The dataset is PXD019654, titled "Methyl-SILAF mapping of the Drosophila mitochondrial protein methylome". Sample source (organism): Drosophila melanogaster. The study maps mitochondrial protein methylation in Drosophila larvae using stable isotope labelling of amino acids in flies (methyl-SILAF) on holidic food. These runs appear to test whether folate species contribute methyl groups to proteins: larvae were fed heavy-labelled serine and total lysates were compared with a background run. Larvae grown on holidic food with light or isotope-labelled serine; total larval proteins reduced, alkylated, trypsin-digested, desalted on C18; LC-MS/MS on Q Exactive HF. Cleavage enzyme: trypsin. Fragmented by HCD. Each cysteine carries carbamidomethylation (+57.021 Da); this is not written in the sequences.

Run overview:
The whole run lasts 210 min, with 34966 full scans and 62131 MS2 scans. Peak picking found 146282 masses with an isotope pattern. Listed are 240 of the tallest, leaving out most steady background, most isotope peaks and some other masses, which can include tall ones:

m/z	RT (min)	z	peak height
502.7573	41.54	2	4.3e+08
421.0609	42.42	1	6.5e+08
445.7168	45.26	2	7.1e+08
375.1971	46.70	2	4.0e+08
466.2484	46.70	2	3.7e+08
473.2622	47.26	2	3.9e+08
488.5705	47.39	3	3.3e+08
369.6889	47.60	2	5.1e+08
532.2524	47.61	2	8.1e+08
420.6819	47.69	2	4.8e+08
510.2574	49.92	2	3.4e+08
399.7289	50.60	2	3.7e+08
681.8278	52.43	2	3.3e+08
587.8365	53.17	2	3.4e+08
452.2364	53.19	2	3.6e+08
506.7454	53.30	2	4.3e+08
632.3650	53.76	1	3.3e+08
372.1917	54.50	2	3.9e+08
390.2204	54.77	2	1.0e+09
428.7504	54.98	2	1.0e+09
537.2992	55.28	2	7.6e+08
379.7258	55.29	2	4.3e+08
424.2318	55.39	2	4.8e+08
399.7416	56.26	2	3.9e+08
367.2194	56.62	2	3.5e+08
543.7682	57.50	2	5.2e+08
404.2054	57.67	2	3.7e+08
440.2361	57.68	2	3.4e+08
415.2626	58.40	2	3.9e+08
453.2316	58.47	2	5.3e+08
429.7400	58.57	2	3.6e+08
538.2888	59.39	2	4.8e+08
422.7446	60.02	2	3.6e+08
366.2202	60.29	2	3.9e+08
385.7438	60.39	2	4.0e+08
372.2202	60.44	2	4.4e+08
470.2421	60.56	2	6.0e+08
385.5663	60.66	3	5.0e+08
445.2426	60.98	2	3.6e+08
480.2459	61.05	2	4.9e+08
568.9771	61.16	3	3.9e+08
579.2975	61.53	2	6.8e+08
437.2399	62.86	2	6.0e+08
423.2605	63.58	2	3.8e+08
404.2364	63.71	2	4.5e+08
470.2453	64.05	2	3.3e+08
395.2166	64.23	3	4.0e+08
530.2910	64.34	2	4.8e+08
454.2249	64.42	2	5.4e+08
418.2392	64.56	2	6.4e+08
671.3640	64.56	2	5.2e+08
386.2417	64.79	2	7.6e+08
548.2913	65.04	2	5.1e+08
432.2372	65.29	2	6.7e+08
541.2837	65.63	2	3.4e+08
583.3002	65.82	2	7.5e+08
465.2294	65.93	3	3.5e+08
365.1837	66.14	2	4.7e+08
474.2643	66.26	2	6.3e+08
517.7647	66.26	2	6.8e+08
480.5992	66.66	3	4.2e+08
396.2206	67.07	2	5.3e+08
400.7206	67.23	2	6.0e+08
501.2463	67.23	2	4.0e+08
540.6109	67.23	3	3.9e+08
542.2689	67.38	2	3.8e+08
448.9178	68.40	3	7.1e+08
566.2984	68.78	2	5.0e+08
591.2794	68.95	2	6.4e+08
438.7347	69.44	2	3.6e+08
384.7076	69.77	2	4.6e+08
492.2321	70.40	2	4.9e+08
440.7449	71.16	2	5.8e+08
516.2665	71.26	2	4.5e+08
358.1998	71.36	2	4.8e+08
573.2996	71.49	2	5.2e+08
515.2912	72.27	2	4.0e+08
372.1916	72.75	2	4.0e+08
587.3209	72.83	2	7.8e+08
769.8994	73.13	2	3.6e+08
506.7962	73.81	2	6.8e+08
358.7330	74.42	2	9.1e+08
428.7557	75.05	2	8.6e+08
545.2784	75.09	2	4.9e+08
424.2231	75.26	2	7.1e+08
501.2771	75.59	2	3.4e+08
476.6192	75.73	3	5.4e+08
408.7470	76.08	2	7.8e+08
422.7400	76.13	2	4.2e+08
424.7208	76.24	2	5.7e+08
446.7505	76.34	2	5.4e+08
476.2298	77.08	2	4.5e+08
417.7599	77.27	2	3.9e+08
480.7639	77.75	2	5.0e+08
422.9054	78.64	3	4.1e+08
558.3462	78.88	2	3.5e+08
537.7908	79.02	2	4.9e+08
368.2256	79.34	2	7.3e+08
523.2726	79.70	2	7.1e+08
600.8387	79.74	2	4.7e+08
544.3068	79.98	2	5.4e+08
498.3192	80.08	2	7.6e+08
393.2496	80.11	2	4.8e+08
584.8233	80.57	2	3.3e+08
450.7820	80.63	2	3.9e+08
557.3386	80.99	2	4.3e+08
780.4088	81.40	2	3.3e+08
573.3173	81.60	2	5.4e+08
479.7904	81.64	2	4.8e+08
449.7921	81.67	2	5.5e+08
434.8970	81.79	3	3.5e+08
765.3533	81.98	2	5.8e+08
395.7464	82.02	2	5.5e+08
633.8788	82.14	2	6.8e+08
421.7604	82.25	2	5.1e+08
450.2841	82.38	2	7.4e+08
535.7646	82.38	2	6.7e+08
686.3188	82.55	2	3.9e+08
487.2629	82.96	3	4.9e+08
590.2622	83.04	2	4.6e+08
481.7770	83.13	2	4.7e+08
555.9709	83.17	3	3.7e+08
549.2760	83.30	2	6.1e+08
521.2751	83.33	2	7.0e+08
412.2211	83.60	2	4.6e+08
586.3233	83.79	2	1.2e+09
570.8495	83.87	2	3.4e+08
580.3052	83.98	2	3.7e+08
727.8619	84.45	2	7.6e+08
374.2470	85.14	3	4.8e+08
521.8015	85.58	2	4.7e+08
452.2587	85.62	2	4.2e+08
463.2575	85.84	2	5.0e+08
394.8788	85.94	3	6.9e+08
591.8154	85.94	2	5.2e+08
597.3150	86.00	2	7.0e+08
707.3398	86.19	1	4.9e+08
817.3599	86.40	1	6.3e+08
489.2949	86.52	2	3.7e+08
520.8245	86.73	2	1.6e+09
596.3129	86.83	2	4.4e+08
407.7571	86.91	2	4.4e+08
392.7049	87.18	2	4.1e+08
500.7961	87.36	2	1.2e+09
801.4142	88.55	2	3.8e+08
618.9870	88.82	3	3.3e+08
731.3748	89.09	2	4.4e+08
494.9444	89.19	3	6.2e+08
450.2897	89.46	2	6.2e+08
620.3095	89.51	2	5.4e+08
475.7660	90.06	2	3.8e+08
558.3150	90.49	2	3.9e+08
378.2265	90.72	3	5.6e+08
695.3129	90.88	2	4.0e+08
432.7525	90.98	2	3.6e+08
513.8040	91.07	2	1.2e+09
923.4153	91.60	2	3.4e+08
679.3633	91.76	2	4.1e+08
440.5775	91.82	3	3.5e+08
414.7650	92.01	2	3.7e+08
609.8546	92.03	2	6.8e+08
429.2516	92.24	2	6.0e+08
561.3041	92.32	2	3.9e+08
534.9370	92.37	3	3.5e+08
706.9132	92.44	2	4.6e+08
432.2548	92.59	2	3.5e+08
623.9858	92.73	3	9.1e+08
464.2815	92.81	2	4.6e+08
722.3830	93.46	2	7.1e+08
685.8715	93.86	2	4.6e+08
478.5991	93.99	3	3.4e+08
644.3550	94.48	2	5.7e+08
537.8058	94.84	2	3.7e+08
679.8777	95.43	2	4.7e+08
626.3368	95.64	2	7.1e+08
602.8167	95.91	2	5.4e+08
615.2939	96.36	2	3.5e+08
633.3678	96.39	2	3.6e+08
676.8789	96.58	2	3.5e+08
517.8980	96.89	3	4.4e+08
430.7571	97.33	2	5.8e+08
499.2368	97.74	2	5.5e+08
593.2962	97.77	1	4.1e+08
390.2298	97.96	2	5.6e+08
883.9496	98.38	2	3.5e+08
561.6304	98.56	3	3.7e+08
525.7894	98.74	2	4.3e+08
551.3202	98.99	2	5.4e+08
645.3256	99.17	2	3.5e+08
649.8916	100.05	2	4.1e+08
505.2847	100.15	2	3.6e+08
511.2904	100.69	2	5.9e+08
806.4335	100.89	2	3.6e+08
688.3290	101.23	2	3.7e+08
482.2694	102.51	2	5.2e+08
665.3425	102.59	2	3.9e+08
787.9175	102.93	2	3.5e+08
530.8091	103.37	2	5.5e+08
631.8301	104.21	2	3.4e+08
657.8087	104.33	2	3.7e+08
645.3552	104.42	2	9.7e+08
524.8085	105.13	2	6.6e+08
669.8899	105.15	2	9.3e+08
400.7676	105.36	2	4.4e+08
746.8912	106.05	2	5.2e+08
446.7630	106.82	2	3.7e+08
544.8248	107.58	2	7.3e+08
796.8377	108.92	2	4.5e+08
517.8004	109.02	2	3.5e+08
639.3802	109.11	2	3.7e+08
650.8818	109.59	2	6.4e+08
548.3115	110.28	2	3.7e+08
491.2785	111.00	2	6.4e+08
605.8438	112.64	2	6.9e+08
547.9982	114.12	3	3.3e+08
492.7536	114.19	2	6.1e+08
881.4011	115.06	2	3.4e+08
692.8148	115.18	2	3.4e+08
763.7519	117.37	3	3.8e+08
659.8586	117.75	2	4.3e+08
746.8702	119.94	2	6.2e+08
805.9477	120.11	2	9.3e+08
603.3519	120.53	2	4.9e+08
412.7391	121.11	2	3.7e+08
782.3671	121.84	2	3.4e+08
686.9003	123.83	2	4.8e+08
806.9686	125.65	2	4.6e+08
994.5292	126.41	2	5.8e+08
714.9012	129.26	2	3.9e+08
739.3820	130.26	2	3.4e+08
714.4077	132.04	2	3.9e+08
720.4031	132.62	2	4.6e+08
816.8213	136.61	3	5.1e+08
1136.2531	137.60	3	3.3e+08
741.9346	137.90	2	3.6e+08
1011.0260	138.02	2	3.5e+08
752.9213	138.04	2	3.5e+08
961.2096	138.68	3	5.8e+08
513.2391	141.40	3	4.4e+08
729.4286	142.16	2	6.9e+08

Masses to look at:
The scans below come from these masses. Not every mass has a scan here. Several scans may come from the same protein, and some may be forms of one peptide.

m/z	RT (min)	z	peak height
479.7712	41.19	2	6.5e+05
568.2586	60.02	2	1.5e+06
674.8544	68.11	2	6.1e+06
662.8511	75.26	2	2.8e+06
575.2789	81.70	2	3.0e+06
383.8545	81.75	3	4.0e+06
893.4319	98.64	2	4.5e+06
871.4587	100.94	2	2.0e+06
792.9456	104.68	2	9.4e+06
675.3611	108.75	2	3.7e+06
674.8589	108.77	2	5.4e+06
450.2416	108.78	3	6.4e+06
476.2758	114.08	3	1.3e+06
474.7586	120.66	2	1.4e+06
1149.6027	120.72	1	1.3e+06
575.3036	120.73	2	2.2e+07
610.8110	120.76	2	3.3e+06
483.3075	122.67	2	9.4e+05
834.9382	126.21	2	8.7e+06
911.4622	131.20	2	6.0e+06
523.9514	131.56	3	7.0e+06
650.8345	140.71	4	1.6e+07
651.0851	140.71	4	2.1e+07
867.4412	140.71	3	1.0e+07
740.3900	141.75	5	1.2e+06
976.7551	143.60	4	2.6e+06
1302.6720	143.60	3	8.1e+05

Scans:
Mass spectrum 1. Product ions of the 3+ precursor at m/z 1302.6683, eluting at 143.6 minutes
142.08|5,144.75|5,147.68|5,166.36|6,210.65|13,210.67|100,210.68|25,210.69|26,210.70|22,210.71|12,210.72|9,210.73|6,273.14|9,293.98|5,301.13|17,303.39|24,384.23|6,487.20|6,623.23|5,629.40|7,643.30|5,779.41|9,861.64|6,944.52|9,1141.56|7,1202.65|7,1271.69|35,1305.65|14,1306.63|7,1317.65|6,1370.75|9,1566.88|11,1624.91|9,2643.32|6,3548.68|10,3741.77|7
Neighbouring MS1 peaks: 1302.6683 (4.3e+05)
Possible peptides:
1. HYADLSARPFFPGLVN(deam)YMNSGPVVPMVWEGLNVVK selected as M+1 - 45%
2. HYADLSARPFFPGLVNYMN(deam)SGPVVPMVWEGLNVVK selected as M+1 - 35%
3. HYADLSARPFFPGLVNYMNSGPVVPMVWEGLNVVK selected as M+2 - 5%
Protein: Nucleoside diphosphate kinase (awd, P08879)
Peak annotations (best match): {"273.14": "a2", "301.13": "b2", "384.23": "int. GLNV", "487.20": "b4", "629.40": "y6", "643.30": "int. PMVWE", "944.52": "y8", "1141.56": "b20^2", "1271.69": "y11", "1305.65": "b11", "1317.65": "b24^2", "1370.75": "y12", "1566.88": "y14"}

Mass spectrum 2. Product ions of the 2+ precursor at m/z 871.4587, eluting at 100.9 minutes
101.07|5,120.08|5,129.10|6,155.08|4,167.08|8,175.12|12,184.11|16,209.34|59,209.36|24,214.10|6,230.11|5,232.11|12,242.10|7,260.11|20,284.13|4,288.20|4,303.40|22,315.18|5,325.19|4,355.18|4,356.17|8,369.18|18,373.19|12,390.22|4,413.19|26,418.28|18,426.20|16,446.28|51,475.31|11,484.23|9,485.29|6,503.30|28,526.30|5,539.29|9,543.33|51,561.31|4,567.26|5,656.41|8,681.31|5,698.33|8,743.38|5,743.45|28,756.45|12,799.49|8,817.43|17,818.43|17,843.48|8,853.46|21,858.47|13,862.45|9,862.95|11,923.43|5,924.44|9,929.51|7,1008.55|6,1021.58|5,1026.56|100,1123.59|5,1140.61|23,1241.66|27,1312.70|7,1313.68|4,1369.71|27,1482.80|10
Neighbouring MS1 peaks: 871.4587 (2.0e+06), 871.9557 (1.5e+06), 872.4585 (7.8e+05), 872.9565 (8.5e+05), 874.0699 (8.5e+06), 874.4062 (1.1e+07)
Possible peptides:
1. QMLGATNPADSLPGTIR - 90%
Protein: Nucleoside diphosphate kinase (awd, P08879)
Peak annotations: {"101.07": "a1", "155.08": "int. PG", "175.12": "y1", "230.11": "int. GAT", "232.11": "a2", "242.10": "b2-H2O", "260.11": "b2", "284.13": "int. PAD", "288.20": "y2", "355.18": "b3-H2O", "356.17": "b3-NH3", "373.19": "b3", "413.19": "b4-NH3", "446.28": "y4", "484.23": "b5-NH3", "526.30": "y5-NH3", "543.33": "y5", "656.41": "y6", "698.33": "b7-H2O", "743.45": "y7", "858.47": "y8", "862.45": "p-H2O^2", "862.95": "p-H2O^2+i", "929.51": "y9", "1008.55": "y10-H2O", "1026.56": "y10", "1123.59": "y11-NH3", "1140.61": "y11", "1241.66": "y12", "1312.70": "y13", "1369.71": "y14", "1482.80": "y15"}

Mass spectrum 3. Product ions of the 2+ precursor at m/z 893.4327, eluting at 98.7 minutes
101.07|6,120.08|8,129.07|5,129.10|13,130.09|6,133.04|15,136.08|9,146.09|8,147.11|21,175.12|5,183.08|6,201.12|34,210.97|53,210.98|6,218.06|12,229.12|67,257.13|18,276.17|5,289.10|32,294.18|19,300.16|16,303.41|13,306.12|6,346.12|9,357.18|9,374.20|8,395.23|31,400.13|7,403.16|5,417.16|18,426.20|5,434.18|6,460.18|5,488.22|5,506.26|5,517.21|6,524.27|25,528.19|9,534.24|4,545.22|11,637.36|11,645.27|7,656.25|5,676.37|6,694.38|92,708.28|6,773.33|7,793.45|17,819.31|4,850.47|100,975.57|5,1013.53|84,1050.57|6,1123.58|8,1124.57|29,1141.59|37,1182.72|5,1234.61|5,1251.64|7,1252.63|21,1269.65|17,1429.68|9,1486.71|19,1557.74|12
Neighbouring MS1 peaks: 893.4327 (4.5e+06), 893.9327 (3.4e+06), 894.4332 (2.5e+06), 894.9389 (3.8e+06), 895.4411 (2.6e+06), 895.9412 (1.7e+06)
Possible peptides:
1. VEAGCQQYGVGLETFK - 99%
Protein: Large ribosomal subunit protein bL20m (mRpL20, Q9VU36)
Peak annotations: {"101.07": "imm Q", "120.08": "imm F", "129.07": "int. AG", "129.10": "y1-H2O", "130.09": "y1-NH3", "133.04": "imm C(cam)", "136.08": "imm Y", "147.11": "y1", "201.12": "a2", "218.06": "int. GC", "229.12": "b2", "257.13": "int. QQ", "276.17": "y2-H2O", "289.10": "int. CQ", "294.18": "y2", "300.16": "b3", "346.12": "int. GCQ", "357.18": "b4", "395.23": "y3", "417.16": "int. CQQ", "506.26": "y4-H2O", "517.21": "b5", "524.27": "y4", "637.36": "y5", "645.27": "b6", "676.37": "y6-H2O", "694.38": "y6", "773.33": "b7", "793.45": "y7", "850.47": "y8", "1013.53": "y9", "1123.58": "y10-H2O", "1124.57": "y10-NH3", "1141.59": "y10", "1251.64": "y11-H2O", "1252.63": "y11-NH3", "1269.65": "y11", "1429.68": "y12", "1486.71": "y13", "1557.74": "y14"}

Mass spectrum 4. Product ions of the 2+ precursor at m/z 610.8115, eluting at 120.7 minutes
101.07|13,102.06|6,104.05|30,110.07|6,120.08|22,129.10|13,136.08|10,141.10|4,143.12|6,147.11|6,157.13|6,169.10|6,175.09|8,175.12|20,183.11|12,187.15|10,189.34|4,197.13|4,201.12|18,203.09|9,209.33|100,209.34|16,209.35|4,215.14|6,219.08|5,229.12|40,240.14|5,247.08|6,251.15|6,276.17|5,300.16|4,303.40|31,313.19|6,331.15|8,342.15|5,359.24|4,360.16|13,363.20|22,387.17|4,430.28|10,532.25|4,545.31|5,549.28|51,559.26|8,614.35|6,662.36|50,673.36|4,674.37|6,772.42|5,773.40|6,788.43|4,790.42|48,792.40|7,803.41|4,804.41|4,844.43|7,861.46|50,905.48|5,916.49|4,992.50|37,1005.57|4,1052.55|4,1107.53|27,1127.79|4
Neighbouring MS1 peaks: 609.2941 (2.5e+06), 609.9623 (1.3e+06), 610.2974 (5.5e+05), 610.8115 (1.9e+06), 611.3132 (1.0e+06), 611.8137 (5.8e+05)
Possible peptides:
1. LDMAQLWSTR - 99%
Protein: Large ribosomal subunit protein bL20m (mRpL20, Q9VU36)
Peak annotations: {"101.07": "imm Q", "104.05": "imm M", "175.09": "int. MA-CO", "175.12": "y1", "201.12": "a2", "203.09": "int. MA", "219.08": "int. DM-CO", "229.12": "b2", "247.08": "int. DM", "276.17": "y2", "313.19": "int. AQL", "331.15": "int. MAQ", "342.15": "b3-H2O", "360.16": "b3", "363.20": "y3", "532.25": "y4-NH3", "549.28": "y4", "559.26": "b5", "662.36": "y5", "772.42": "y6-H2O", "773.40": "y6-NH3", "790.42": "y6", "844.43": "y7-NH3", "861.46": "y7", "992.50": "y8", "1107.53": "y9"}
Probably mixed in: EFQYEDVLEQDAALR (3+), giving y3 359.24, y4 430.28, y5 545.31, y6 673.36

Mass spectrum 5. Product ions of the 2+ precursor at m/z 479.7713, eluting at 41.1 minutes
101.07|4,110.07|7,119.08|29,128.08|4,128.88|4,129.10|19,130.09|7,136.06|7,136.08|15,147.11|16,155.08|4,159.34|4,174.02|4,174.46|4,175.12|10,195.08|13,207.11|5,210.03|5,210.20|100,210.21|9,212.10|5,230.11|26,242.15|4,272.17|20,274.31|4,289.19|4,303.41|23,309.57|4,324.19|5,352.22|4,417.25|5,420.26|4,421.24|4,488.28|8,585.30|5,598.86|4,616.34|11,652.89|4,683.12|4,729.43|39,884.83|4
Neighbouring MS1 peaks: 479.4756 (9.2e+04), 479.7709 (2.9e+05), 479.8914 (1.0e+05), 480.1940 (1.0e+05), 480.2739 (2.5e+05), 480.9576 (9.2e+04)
Possible peptides:
1. TQLQAQAAK - 99%
Protein: Uncharacterized protein, isoform A (Dmel\CG18327, A1Z9L9)
Peak annotations: {"101.07": "imm Q", "129.10": "y1-H2O", "130.09": "y1-NH3", "147.11": "y1", "212.10": "b2-H2O", "230.11": "b2", "289.19": "y3", "417.25": "y4", "488.28": "y5", "616.34": "y6", "729.43": "y7"}

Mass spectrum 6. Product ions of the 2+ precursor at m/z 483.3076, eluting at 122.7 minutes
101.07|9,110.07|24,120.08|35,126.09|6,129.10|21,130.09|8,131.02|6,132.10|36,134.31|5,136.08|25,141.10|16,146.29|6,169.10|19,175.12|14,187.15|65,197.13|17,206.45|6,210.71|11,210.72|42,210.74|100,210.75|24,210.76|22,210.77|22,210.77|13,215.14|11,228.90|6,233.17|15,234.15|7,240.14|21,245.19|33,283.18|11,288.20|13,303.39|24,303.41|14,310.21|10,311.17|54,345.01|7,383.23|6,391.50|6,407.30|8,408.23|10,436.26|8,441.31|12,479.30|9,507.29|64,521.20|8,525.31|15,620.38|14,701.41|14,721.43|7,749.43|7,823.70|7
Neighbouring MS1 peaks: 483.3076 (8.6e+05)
Possible peptides:
1. TLPAAAPVLL - 99%
Protein: IP20569p (CG14096-RA, B3DMW1)
Peak annotations: {"132.10": "y1", "187.15": "a2", "197.13": "b2-H2O", "215.14": "b2", "240.14": "int. PAA", "245.19": "y2", "310.21": "int. PVL", "311.17": "int. PAAA", "383.23": "b4", "408.23": "int. PAAAP", "436.26": "b5-H2O", "441.31": "y4", "507.29": "b6-H2O", "525.31": "b6", "721.43": "b8"}

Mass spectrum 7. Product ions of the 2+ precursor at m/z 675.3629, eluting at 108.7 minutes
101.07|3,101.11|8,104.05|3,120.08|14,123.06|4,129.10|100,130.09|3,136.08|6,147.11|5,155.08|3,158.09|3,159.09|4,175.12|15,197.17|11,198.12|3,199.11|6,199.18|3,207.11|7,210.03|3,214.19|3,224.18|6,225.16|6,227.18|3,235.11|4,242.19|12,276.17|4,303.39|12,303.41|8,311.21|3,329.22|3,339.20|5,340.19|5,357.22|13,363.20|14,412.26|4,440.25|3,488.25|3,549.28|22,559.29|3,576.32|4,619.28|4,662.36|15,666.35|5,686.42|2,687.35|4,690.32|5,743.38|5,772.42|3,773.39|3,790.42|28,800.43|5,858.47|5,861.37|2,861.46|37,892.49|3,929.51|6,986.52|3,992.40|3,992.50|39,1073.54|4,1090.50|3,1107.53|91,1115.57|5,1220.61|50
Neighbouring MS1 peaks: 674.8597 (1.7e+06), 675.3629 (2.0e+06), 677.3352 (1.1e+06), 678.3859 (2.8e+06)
Possible peptides:
1. KLDMAQLWSTR selected as M+1 - 99%
Protein: Large ribosomal subunit protein bL20m (mRpL20, Q9VU36)
Peak annotations: {"101.07": "imm Q", "101.11": "a1", "104.05": "imm M", "158.09": "y1-NH3", "159.09": "imm W", "175.12": "y1", "214.19": "a2", "224.18": "b2-H2O", "225.16": "b2-NH3", "242.19": "b2", "276.17": "y2", "329.22": "a3", "339.20": "b3-H2O", "340.19": "b3-NH3", "357.22": "b3", "363.20": "y3", "488.25": "b4", "549.28": "y4", "559.29": "b5", "662.36": "y5", "666.35": "p-NH3^2", "687.35": "b6", "772.42": "y6-H2O", "773.39": "y6-NH3", "790.42": "y6", "800.43": "b7", "861.46": "y7", "986.52": "b8", "992.50": "y8", "1073.54": "b9", "1090.50": "y9-NH3", "1107.53": "y9", "1220.61": "y10"}

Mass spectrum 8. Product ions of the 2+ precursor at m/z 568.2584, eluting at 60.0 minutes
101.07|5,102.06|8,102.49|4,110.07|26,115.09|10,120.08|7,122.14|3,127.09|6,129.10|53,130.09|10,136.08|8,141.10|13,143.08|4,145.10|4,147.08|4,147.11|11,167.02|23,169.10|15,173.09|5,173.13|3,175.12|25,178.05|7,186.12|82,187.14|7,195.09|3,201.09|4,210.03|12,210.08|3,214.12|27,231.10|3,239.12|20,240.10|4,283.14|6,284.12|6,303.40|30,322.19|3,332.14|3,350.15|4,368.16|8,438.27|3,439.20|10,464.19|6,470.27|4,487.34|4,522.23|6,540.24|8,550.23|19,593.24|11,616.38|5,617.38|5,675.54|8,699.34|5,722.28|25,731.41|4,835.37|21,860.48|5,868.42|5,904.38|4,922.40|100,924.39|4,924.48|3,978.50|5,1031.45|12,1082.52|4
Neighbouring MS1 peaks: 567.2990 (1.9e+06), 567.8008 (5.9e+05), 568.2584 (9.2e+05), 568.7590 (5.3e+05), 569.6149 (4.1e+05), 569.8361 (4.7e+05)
Possible peptides:
1. NVSLEECER - 99%
Protein: Poly(A) RNA polymerase, mitochondrial (MTPAP, O46102)
Peak annotations: {"102.06": "imm E", "175.12": "y1", "186.12": "a2", "214.12": "b2", "283.14": "b3-H2O", "284.12": "b3-NH3", "464.19": "y3", "593.24": "y4", "722.28": "y5", "835.37": "y6", "922.40": "y7"}

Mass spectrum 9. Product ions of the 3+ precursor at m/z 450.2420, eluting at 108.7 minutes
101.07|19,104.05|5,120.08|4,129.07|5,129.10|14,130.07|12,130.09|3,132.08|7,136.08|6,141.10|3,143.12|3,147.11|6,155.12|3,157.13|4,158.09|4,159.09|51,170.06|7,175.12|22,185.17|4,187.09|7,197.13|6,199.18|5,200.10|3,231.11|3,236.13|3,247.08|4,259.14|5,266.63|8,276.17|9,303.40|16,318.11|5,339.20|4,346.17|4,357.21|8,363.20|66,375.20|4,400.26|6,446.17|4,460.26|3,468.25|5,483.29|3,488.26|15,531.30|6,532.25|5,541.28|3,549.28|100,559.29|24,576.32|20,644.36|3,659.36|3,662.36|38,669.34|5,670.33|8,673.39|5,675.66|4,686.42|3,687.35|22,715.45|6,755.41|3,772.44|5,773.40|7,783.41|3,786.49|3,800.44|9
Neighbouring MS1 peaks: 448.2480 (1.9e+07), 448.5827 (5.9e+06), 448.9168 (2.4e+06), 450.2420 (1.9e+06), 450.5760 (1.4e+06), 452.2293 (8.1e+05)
Relative to scan 4, the neutral mass is about 128.10 Da heavier. Shared peaks include scan 4's y1, y2, y3, y4 and y5. Shifted by that mass: that scan's b2 to 357.21 (b3 here), b3 to 488.26 (b4 here), b5 to 687.35 (b6 here).
Possible peptides:
1. KLDMAQLWSTR - 99%
Protein: Large ribosomal subunit protein bL20m (mRpL20, Q9VU36)
Peak annotations: {"101.07": "imm Q", "104.05": "imm M", "158.09": "y1-NH3", "159.09": "imm W", "175.12": "y1", "200.10": "int. AQ", "247.08": "int. DM", "259.14": "y2-NH3", "266.63": "y4-NH3^2", "276.17": "y2", "318.11": "int. DMA", "339.20": "b3-H2O", "346.17": "y3-NH3", "357.21": "b3", "363.20": "y3", "446.17": "int. DMAQ", "460.26": "a4", "488.26": "b4", "531.30": "a5", "532.25": "y4-NH3", "541.28": "b5-H2O", "549.28": "y4", "559.29": "b5", "644.36": "y5-H2O", "659.36": "a6", "662.36": "y5", "669.34": "b6-H2O", "670.33": "b6-NH3", "687.35": "b6", "772.44": "a7", "773.40": "y6-NH3", "783.41": "b7-NH3", "800.44": "b7"}

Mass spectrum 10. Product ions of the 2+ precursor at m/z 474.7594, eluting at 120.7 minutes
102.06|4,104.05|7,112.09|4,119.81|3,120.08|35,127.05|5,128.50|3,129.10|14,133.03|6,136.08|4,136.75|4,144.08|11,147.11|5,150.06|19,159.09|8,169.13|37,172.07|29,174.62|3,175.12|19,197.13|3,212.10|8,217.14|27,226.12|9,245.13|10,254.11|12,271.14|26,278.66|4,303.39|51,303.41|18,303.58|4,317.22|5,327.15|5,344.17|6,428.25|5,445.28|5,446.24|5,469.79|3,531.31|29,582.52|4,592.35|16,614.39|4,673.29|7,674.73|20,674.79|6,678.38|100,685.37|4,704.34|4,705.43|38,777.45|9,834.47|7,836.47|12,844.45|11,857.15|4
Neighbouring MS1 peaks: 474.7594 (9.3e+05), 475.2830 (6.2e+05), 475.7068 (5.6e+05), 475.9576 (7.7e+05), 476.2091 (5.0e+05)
Possible peptides:
1. NGVFGLWR - 99%
Protein: Uncharacterized protein, isoform A (Dmel\CG18327, A1Z9L9)
Peak annotations: {"112.09": "imm R-NH3", "120.08": "imm F", "144.08": "a2", "159.09": "imm W", "172.07": "b2", "175.12": "y1", "254.11": "b3-NH3", "271.14": "b3", "344.17": "y2-NH3", "531.31": "y4", "678.38": "y5", "777.45": "y6", "834.47": "y7"}
Probably mixed in: LMLFQGLK (2+), giving y1 147.11, b2 245.13, y3 317.22, y4 445.28, y5 592.35, y6 705.43, y7 836.47

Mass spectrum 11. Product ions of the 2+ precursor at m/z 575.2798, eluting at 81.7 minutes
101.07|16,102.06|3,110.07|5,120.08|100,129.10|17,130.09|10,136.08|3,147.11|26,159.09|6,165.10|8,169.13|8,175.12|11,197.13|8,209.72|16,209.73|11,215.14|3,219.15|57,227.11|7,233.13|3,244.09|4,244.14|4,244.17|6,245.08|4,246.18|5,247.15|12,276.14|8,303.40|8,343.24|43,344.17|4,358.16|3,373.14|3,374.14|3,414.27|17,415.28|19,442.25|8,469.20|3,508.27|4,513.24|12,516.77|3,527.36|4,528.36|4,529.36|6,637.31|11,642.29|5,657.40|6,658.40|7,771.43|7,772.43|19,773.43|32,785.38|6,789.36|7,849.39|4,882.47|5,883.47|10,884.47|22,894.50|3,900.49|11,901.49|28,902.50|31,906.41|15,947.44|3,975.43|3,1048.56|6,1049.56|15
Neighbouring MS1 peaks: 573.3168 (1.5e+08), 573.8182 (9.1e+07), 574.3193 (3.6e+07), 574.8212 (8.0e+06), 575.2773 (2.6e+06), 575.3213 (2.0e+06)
Possible peptides:
1. SRGPDEFWR - 99%
Protein: Large ribosomal subunit protein bL20m (mRpL20, Q9VU36)
Peak annotations: {"102.06": "imm E", "120.08": "imm F", "159.09": "imm W", "175.12": "y1", "227.11": "b2-NH3", "244.14": "b2", "344.17": "y2-NH3", "508.27": "y3", "513.24": "b5", "637.31": "y4", "642.29": "b6", "789.36": "b7", "849.39": "y6", "906.41": "y7", "947.44": "a8", "975.43": "b8"}

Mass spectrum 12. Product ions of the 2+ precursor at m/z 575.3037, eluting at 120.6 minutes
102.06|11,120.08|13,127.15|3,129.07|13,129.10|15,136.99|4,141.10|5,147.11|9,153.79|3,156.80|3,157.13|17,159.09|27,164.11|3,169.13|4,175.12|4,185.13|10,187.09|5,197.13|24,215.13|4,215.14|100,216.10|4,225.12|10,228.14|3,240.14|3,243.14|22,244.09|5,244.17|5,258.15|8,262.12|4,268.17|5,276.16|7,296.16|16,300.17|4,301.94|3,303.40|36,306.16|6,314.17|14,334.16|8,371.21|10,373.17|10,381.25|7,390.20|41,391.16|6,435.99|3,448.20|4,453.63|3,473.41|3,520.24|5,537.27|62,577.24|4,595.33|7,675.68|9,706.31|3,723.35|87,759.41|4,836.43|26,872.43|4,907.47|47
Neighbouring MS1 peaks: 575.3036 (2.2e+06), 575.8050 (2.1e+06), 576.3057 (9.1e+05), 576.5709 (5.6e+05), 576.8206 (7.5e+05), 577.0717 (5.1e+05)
Possible peptides:
1. EIALWFNEK - 99%
Protein: Nucleoside diphosphate kinase (awd, P08879)
Peak annotations: {"102.06": "a1", "120.08": "imm F", "129.10": "y1-H2O", "147.11": "y1", "157.13": "int. IA-CO", "159.09": "imm W", "185.13": "int. IA", "215.14": "a2", "216.10": "int. NE-CO", "225.12": "b2-H2O", "243.14": "b2", "244.09": "int. NE", "258.15": "y2-H2O", "262.12": "int. FN", "276.16": "y2", "296.16": "b3-H2O", "300.17": "int. LW", "306.16": "int. WF-CO", "314.17": "b3", "334.16": "int. WF", "371.21": "int. ALW", "373.17": "y3-NH3", "390.20": "y3", "391.16": "int. FNE", "448.20": "int. WFN", "520.24": "y4-NH3", "537.27": "y4", "577.24": "int. WFNE", "595.33": "b5-H2O", "723.35": "y5", "836.43": "y6", "907.47": "y7"}

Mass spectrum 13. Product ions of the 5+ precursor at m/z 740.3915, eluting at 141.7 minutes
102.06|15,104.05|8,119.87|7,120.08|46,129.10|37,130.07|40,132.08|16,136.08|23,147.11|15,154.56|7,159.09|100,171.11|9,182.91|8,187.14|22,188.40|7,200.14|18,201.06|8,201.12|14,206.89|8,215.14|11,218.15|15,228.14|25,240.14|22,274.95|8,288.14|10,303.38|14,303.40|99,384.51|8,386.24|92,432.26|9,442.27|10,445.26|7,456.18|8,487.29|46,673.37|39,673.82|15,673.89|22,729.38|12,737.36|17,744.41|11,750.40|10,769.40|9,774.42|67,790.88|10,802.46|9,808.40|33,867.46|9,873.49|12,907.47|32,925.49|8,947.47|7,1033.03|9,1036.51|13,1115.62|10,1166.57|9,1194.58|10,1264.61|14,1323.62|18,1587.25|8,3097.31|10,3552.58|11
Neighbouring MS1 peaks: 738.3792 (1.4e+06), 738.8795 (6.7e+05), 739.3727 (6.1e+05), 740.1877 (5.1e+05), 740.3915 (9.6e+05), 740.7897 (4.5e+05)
Possible peptides:
1. NIIHGSDAVESAEKEIALWFNEKELVTWTPAAK selected as M+1 - 90%
2. NIIHGSDAVESAEKEIALWFN(deam)EKELVTWTPAAK - 5%
Protein: Nucleoside diphosphate kinase (awd, P08879)
Peak annotations (best match): {"102.06": "imm E", "120.08": "imm F", "129.10": "y1-H2O", "147.11": "y1", "159.09": "imm W", "171.11": "int. AV", "200.14": "a2", "201.12": "y2-NH3", "218.15": "y2", "228.14": "b2", "240.14": "int. PAA", "288.14": "int. TW", "386.24": "y4", "442.27": "int. KEIA", "487.29": "y5", "673.37": "y6", "737.36": "b7", "774.42": "y7", "790.88": "b15^2", "808.40": "b8", "873.49": "y8", "907.47": "b9", "1036.51": "b10", "1115.62": "y10", "1194.58": "b12", "1323.62": "b13"}

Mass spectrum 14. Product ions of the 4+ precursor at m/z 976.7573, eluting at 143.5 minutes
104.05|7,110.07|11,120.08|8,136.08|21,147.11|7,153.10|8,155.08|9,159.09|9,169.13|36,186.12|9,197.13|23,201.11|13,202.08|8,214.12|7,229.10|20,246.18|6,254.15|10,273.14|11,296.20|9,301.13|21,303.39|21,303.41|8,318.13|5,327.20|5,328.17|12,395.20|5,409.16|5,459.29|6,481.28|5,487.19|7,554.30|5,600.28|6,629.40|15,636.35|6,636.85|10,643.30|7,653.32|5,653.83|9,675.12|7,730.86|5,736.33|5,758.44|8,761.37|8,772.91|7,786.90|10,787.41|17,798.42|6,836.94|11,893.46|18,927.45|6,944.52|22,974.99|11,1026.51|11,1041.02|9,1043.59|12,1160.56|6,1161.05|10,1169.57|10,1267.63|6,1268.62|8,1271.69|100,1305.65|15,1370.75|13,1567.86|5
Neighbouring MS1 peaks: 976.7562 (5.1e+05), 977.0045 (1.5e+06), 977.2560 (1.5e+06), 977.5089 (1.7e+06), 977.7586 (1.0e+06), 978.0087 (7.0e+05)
Possible peptides:
1. HYADLSARPFFPGLVNYMNSGPVVPMVWEGLNVVK - 99%
Protein: Nucleoside diphosphate kinase (awd, P08879)
Peak annotations: {"104.05": "imm M", "110.07": "imm H", "120.08": "imm F", "136.08": "imm Y", "147.11": "y1", "155.08": "int. PG", "159.09": "imm W", "169.13": "int. PV-CO", "186.12": "int. VN-CO", "197.13": "int. PV", "201.11": "int. PM-CO", "202.08": "int. NS", "214.12": "int. VN", "229.10": "int. PM", "246.18": "y2", "254.15": "int. GPV", "273.14": "a2", "296.20": "int. PVV", "301.13": "b2", "327.20": "int. LVN", "328.17": "int. VPM", "409.16": "int. NYM", "459.29": "y4", "481.28": "int. PGLVN", "487.19": "b4", "600.28": "b5", "629.40": "y6", "636.35": "y11^2", "643.30": "int. PMVWE", "653.32": "b11^2", "758.44": "y7", "786.90": "b14^2", "787.41": "b14^2+i", "893.46": "b16^2", "944.52": "y8", "974.99": "b17^2", "1043.59": "y9", "1160.56": "b21-H2O^2", "1161.05": "b21-NH3^2", "1169.57": "b21^2", "1267.63": "b23^2", "1271.69": "y11", "1305.65": "b11", "1370.75": "y12"}

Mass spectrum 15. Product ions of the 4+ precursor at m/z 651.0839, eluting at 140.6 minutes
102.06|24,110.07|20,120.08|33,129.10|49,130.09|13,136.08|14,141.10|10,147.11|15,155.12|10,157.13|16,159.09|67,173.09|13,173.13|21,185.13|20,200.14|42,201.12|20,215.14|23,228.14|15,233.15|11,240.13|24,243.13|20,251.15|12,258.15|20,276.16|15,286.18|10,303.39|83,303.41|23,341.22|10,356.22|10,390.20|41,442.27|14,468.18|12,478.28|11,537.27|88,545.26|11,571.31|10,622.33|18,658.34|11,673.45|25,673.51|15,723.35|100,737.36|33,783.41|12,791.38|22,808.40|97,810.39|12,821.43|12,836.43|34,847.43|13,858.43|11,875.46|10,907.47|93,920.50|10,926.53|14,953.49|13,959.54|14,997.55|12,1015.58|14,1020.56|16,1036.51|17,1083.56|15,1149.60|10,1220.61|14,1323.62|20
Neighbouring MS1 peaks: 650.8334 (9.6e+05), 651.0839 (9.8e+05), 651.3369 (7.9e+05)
Possible peptides:
1. NIIHGSDAVESAEKEIALWFNEK selected as M+1 - 99%
Protein: Nucleoside diphosphate kinase (awd, P08879)
Peak annotations: {"102.06": "imm E", "110.07": "imm H", "120.08": "imm F", "129.10": "y1-H2O", "130.09": "y1-NH3", "147.11": "y1", "157.13": "int. IA-CO", "159.09": "imm W", "185.13": "int. IA", "200.14": "a2", "215.14": "int. EI-CO", "228.14": "b2", "243.13": "int. EI", "251.15": "int. IH", "258.15": "y2-H2O", "276.16": "y2", "341.22": "b3", "390.20": "y3", "442.27": "int. KEIA", "478.28": "b4", "537.27": "y4", "622.33": "b6", "723.35": "y5", "737.36": "b7", "808.40": "b8", "836.43": "y6", "847.43": "b16^2", "907.47": "b9", "1020.56": "y8", "1036.51": "b10", "1149.60": "y9", "1323.62": "b13"}

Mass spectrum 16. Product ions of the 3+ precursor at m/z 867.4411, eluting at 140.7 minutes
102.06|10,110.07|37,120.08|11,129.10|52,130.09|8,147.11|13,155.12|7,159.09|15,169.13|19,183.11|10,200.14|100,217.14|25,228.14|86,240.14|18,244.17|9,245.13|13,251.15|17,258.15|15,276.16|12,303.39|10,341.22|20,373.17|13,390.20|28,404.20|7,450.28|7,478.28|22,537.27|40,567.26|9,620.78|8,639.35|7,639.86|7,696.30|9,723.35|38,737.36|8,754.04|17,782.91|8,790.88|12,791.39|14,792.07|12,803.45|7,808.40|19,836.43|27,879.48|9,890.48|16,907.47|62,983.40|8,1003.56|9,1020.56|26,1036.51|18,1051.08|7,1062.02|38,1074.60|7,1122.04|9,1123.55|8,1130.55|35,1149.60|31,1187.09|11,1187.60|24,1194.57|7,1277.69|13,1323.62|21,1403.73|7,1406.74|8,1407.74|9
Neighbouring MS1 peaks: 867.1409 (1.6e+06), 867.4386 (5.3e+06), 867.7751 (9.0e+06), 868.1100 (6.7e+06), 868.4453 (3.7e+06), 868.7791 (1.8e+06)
Compared with scan 12, this peptide measures about 1450.71 Da heavier. Shared peaks include that scan's y1, y2, y3, y4, y5 and y6.
Possible peptides:
1. NIIHGSDAVESAEKEIALWFNEK - 99%
Protein: Nucleoside diphosphate kinase (awd, P08879)
Peak annotations: {"102.06": "imm E", "110.07": "imm H", "120.08": "imm F", "129.10": "y1-H2O", "130.09": "y1-NH3", "147.11": "y1", "159.09": "imm W", "200.14": "a2", "228.14": "b2", "251.15": "int. IH", "258.15": "y2-H2O", "276.16": "y2", "341.22": "b3", "373.17": "y3-NH3", "390.20": "y3", "450.28": "a4", "478.28": "b4", "537.27": "y4", "639.35": "y10^2", "639.86": "y10^2+i", "723.35": "y5", "737.36": "b7", "754.04": "y20^3", "782.91": "y13^2", "790.88": "b15^2", "791.39": "b15^2+i", "808.40": "b8", "836.43": "y6", "907.47": "b9", "1020.56": "y8", "1036.51": "b10", "1062.02": "y19^2", "1122.04": "y20-NH3^2", "1123.55": "b11", "1130.55": "y20^2", "1149.60": "y9", "1187.09": "y21^2", "1187.60": "y21^2+i", "1194.57": "b12", "1277.69": "y10", "1323.62": "b13", "1406.74": "y11", "1407.74": "y11+i"}

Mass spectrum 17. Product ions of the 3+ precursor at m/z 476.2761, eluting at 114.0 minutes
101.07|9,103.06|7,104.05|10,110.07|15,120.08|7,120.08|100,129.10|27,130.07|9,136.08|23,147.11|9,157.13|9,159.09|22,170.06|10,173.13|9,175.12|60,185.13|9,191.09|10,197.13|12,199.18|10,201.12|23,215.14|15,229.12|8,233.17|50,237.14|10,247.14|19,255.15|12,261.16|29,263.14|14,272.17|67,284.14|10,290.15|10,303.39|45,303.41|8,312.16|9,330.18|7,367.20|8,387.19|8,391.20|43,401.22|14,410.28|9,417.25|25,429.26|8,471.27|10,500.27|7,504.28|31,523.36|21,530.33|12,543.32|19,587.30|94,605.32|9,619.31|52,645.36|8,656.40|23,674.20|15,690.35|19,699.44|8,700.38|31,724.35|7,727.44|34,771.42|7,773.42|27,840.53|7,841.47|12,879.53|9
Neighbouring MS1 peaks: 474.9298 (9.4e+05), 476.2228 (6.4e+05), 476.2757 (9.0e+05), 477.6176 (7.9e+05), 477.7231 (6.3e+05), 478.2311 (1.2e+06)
Possible peptides:
1. KVLSDLAIWEPR - 99%
Protein: Large ribosomal subunit protein bL20m (mRpL20, Q9VU36)
Peak annotations: {"159.09": "imm W", "175.12": "y1", "255.15": "y2-NH3", "272.17": "y2", "387.19": "int. SDLA", "401.22": "y3", "410.28": "b4-H2O", "500.27": "y8^2", "543.32": "b5", "587.30": "y4", "656.40": "b6", "699.44": "a7", "700.38": "y5", "727.44": "b7", "771.42": "y6", "840.53": "b8"}

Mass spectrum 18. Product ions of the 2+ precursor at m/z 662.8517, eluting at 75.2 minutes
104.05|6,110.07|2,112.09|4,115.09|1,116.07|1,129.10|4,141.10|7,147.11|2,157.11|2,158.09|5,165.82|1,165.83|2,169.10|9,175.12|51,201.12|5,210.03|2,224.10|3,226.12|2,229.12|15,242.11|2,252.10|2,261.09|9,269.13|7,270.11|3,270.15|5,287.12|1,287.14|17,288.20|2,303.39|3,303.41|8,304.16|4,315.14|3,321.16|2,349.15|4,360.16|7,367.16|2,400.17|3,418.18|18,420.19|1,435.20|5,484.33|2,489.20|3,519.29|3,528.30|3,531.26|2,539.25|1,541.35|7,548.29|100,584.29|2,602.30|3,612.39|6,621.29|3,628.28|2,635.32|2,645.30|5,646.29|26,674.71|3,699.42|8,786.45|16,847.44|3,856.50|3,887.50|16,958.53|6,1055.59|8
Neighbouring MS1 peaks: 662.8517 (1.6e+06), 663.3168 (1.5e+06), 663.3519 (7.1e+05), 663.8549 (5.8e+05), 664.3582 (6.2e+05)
Possible peptides: no reliable match

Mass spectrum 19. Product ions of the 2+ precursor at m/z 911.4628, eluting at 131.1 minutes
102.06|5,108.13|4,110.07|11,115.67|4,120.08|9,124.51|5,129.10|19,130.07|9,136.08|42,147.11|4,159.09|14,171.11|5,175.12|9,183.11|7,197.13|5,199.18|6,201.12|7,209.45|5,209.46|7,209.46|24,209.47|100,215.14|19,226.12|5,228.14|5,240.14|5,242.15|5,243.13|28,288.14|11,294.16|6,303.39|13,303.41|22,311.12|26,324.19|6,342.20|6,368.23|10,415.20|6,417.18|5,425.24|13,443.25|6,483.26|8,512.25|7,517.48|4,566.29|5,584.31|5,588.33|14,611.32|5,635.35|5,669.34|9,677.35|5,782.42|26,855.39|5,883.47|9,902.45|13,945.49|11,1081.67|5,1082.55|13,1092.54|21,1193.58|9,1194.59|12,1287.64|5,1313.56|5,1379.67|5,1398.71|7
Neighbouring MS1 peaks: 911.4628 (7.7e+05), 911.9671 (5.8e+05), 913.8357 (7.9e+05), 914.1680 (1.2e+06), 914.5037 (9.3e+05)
Possible peptides:
1. ELVTWTPAAKDWIYE - 99%
Protein: Nucleoside diphosphate kinase (awd, P08879)
Peak annotations: {"102.06": "a1", "136.08": "imm Y", "159.09": "imm W", "215.14": "a2", "240.14": "int. PAA", "243.13": "b2", "311.12": "y2", "324.19": "b3-H2O", "342.20": "b3", "368.23": "int. PAAK", "415.20": "int. DWI", "425.24": "b4-H2O", "443.25": "b4", "483.26": "int. PAAKD", "611.32": "b5-H2O", "669.34": "int. PAAKDW", "902.45": "p-H2O^2", "1092.54": "y9", "1193.58": "y10", "1194.59": "y10+i", "1379.67": "y11", "1398.71": "b12"}

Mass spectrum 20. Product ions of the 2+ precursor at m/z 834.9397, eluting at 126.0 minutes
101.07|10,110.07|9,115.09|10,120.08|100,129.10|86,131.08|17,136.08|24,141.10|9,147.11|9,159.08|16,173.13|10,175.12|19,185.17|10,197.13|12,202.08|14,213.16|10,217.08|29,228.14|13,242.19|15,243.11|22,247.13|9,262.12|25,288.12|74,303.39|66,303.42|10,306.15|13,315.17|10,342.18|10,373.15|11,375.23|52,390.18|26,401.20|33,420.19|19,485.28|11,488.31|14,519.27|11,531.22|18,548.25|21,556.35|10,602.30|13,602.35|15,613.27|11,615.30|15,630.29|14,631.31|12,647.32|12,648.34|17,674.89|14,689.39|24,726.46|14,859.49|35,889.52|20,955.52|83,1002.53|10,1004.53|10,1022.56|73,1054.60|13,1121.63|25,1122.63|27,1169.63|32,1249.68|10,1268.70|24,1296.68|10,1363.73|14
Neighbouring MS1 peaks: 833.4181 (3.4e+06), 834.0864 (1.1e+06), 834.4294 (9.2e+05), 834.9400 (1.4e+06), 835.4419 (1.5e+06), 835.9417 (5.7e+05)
Possible peptides:
1. SAFNQVYGLSNLKLD - 99%
Protein: Large ribosomal subunit protein bL20m (mRpL20, Q9VU36)
Peak annotations: {"101.07": "imm Q", "120.08": "imm F", "131.08": "a2", "136.08": "imm Y", "159.08": "b2", "247.13": "y2", "306.15": "b3", "315.17": "int. LSN", "342.18": "int. NQV", "375.23": "y3", "390.18": "int. FNQ", "420.19": "b4", "488.31": "y4", "531.22": "b5-NH3", "548.25": "b5", "602.35": "y5", "630.29": "b6-NH3", "647.32": "b6", "689.39": "y6", "859.49": "y8", "1022.56": "y9", "1121.63": "y10", "1122.63": "y10+i", "1249.68": "y11", "1363.73": "y12"}

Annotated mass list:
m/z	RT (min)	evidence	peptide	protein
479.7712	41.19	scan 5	TQLQAQAAK	Uncharacterized protein, isoform A (A1Z9L9)
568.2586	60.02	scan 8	NVSLEECER	MTPAP
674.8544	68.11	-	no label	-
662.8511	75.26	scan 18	no label	-
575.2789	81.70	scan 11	SRGPDEFWR	mRpL20
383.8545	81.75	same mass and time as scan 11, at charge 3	SRGPDEFWR	mRpL20
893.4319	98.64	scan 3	VEAGCQQYGVGLETFK	mRpL20
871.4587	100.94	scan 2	QMLGATNPADSLPGTIR	awd
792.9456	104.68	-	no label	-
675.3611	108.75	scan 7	KLDMAQLWSTR selected as M+1	mRpL20
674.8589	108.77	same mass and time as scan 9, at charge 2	KLDMAQLWSTR	mRpL20
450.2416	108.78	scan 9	KLDMAQLWSTR	mRpL20
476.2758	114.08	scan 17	KVLSDLAIWEPR	mRpL20
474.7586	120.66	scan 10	NGVFGLWR	Uncharacterized protein, isoform A (A1Z9L9)
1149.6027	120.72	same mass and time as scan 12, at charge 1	EIALWFNEK	awd
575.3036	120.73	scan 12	EIALWFNEK	awd
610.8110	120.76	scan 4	LDMAQLWSTR	mRpL20
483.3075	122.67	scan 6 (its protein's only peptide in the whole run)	TLPAAAPVLL	IP20569p (B3DMW1) (rests on one peptide)
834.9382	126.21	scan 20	SAFNQVYGLSNLKLD	mRpL20
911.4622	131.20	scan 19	ELVTWTPAAKDWIYE	awd
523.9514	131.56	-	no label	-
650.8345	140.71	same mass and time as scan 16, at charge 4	NIIHGSDAVESAEKEIALWFNEK	awd
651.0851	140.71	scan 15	NIIHGSDAVESAEKEIALWFNEK selected as M+1	awd
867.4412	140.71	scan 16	NIIHGSDAVESAEKEIALWFNEK	awd
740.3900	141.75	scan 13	NIIHGSDAVESAEKEIALWFNEKELVTWTPAAK selected as M+1	awd
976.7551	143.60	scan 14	HYADLSARPFFPGLVNYMNSGPVVPMVWEGLNVVK	awd
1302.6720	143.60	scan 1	HYADLSARPFFPGLVN(deam)YMNSGPVVPMVWEGLNVVK selected as M+1 (uncertain)	awd

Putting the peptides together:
- Scans 1, 2, 12, 13, 14, 15, 16 and 19: 6 peptides of Nucleoside diphosphate kinase (awd, P08879). These scans cover residues 52-86, 90-106 and 116-153 of its 153 residues.
- Scans 3, 4, 7, 9, 11, 17 and 20: 6 peptides of Large ribosomal subunit protein bL20m (mRpL20, Q9VU36). These scans cover residues 12-20, 61-87, 100-111 and 136-150 of its 150 residues.
- Scans 5 and 10: 2 peptides of Uncharacterized protein, isoform A (Dmel\CG18327, A1Z9L9). These scans cover residues 131-139 and 163-170 of its 304 residues.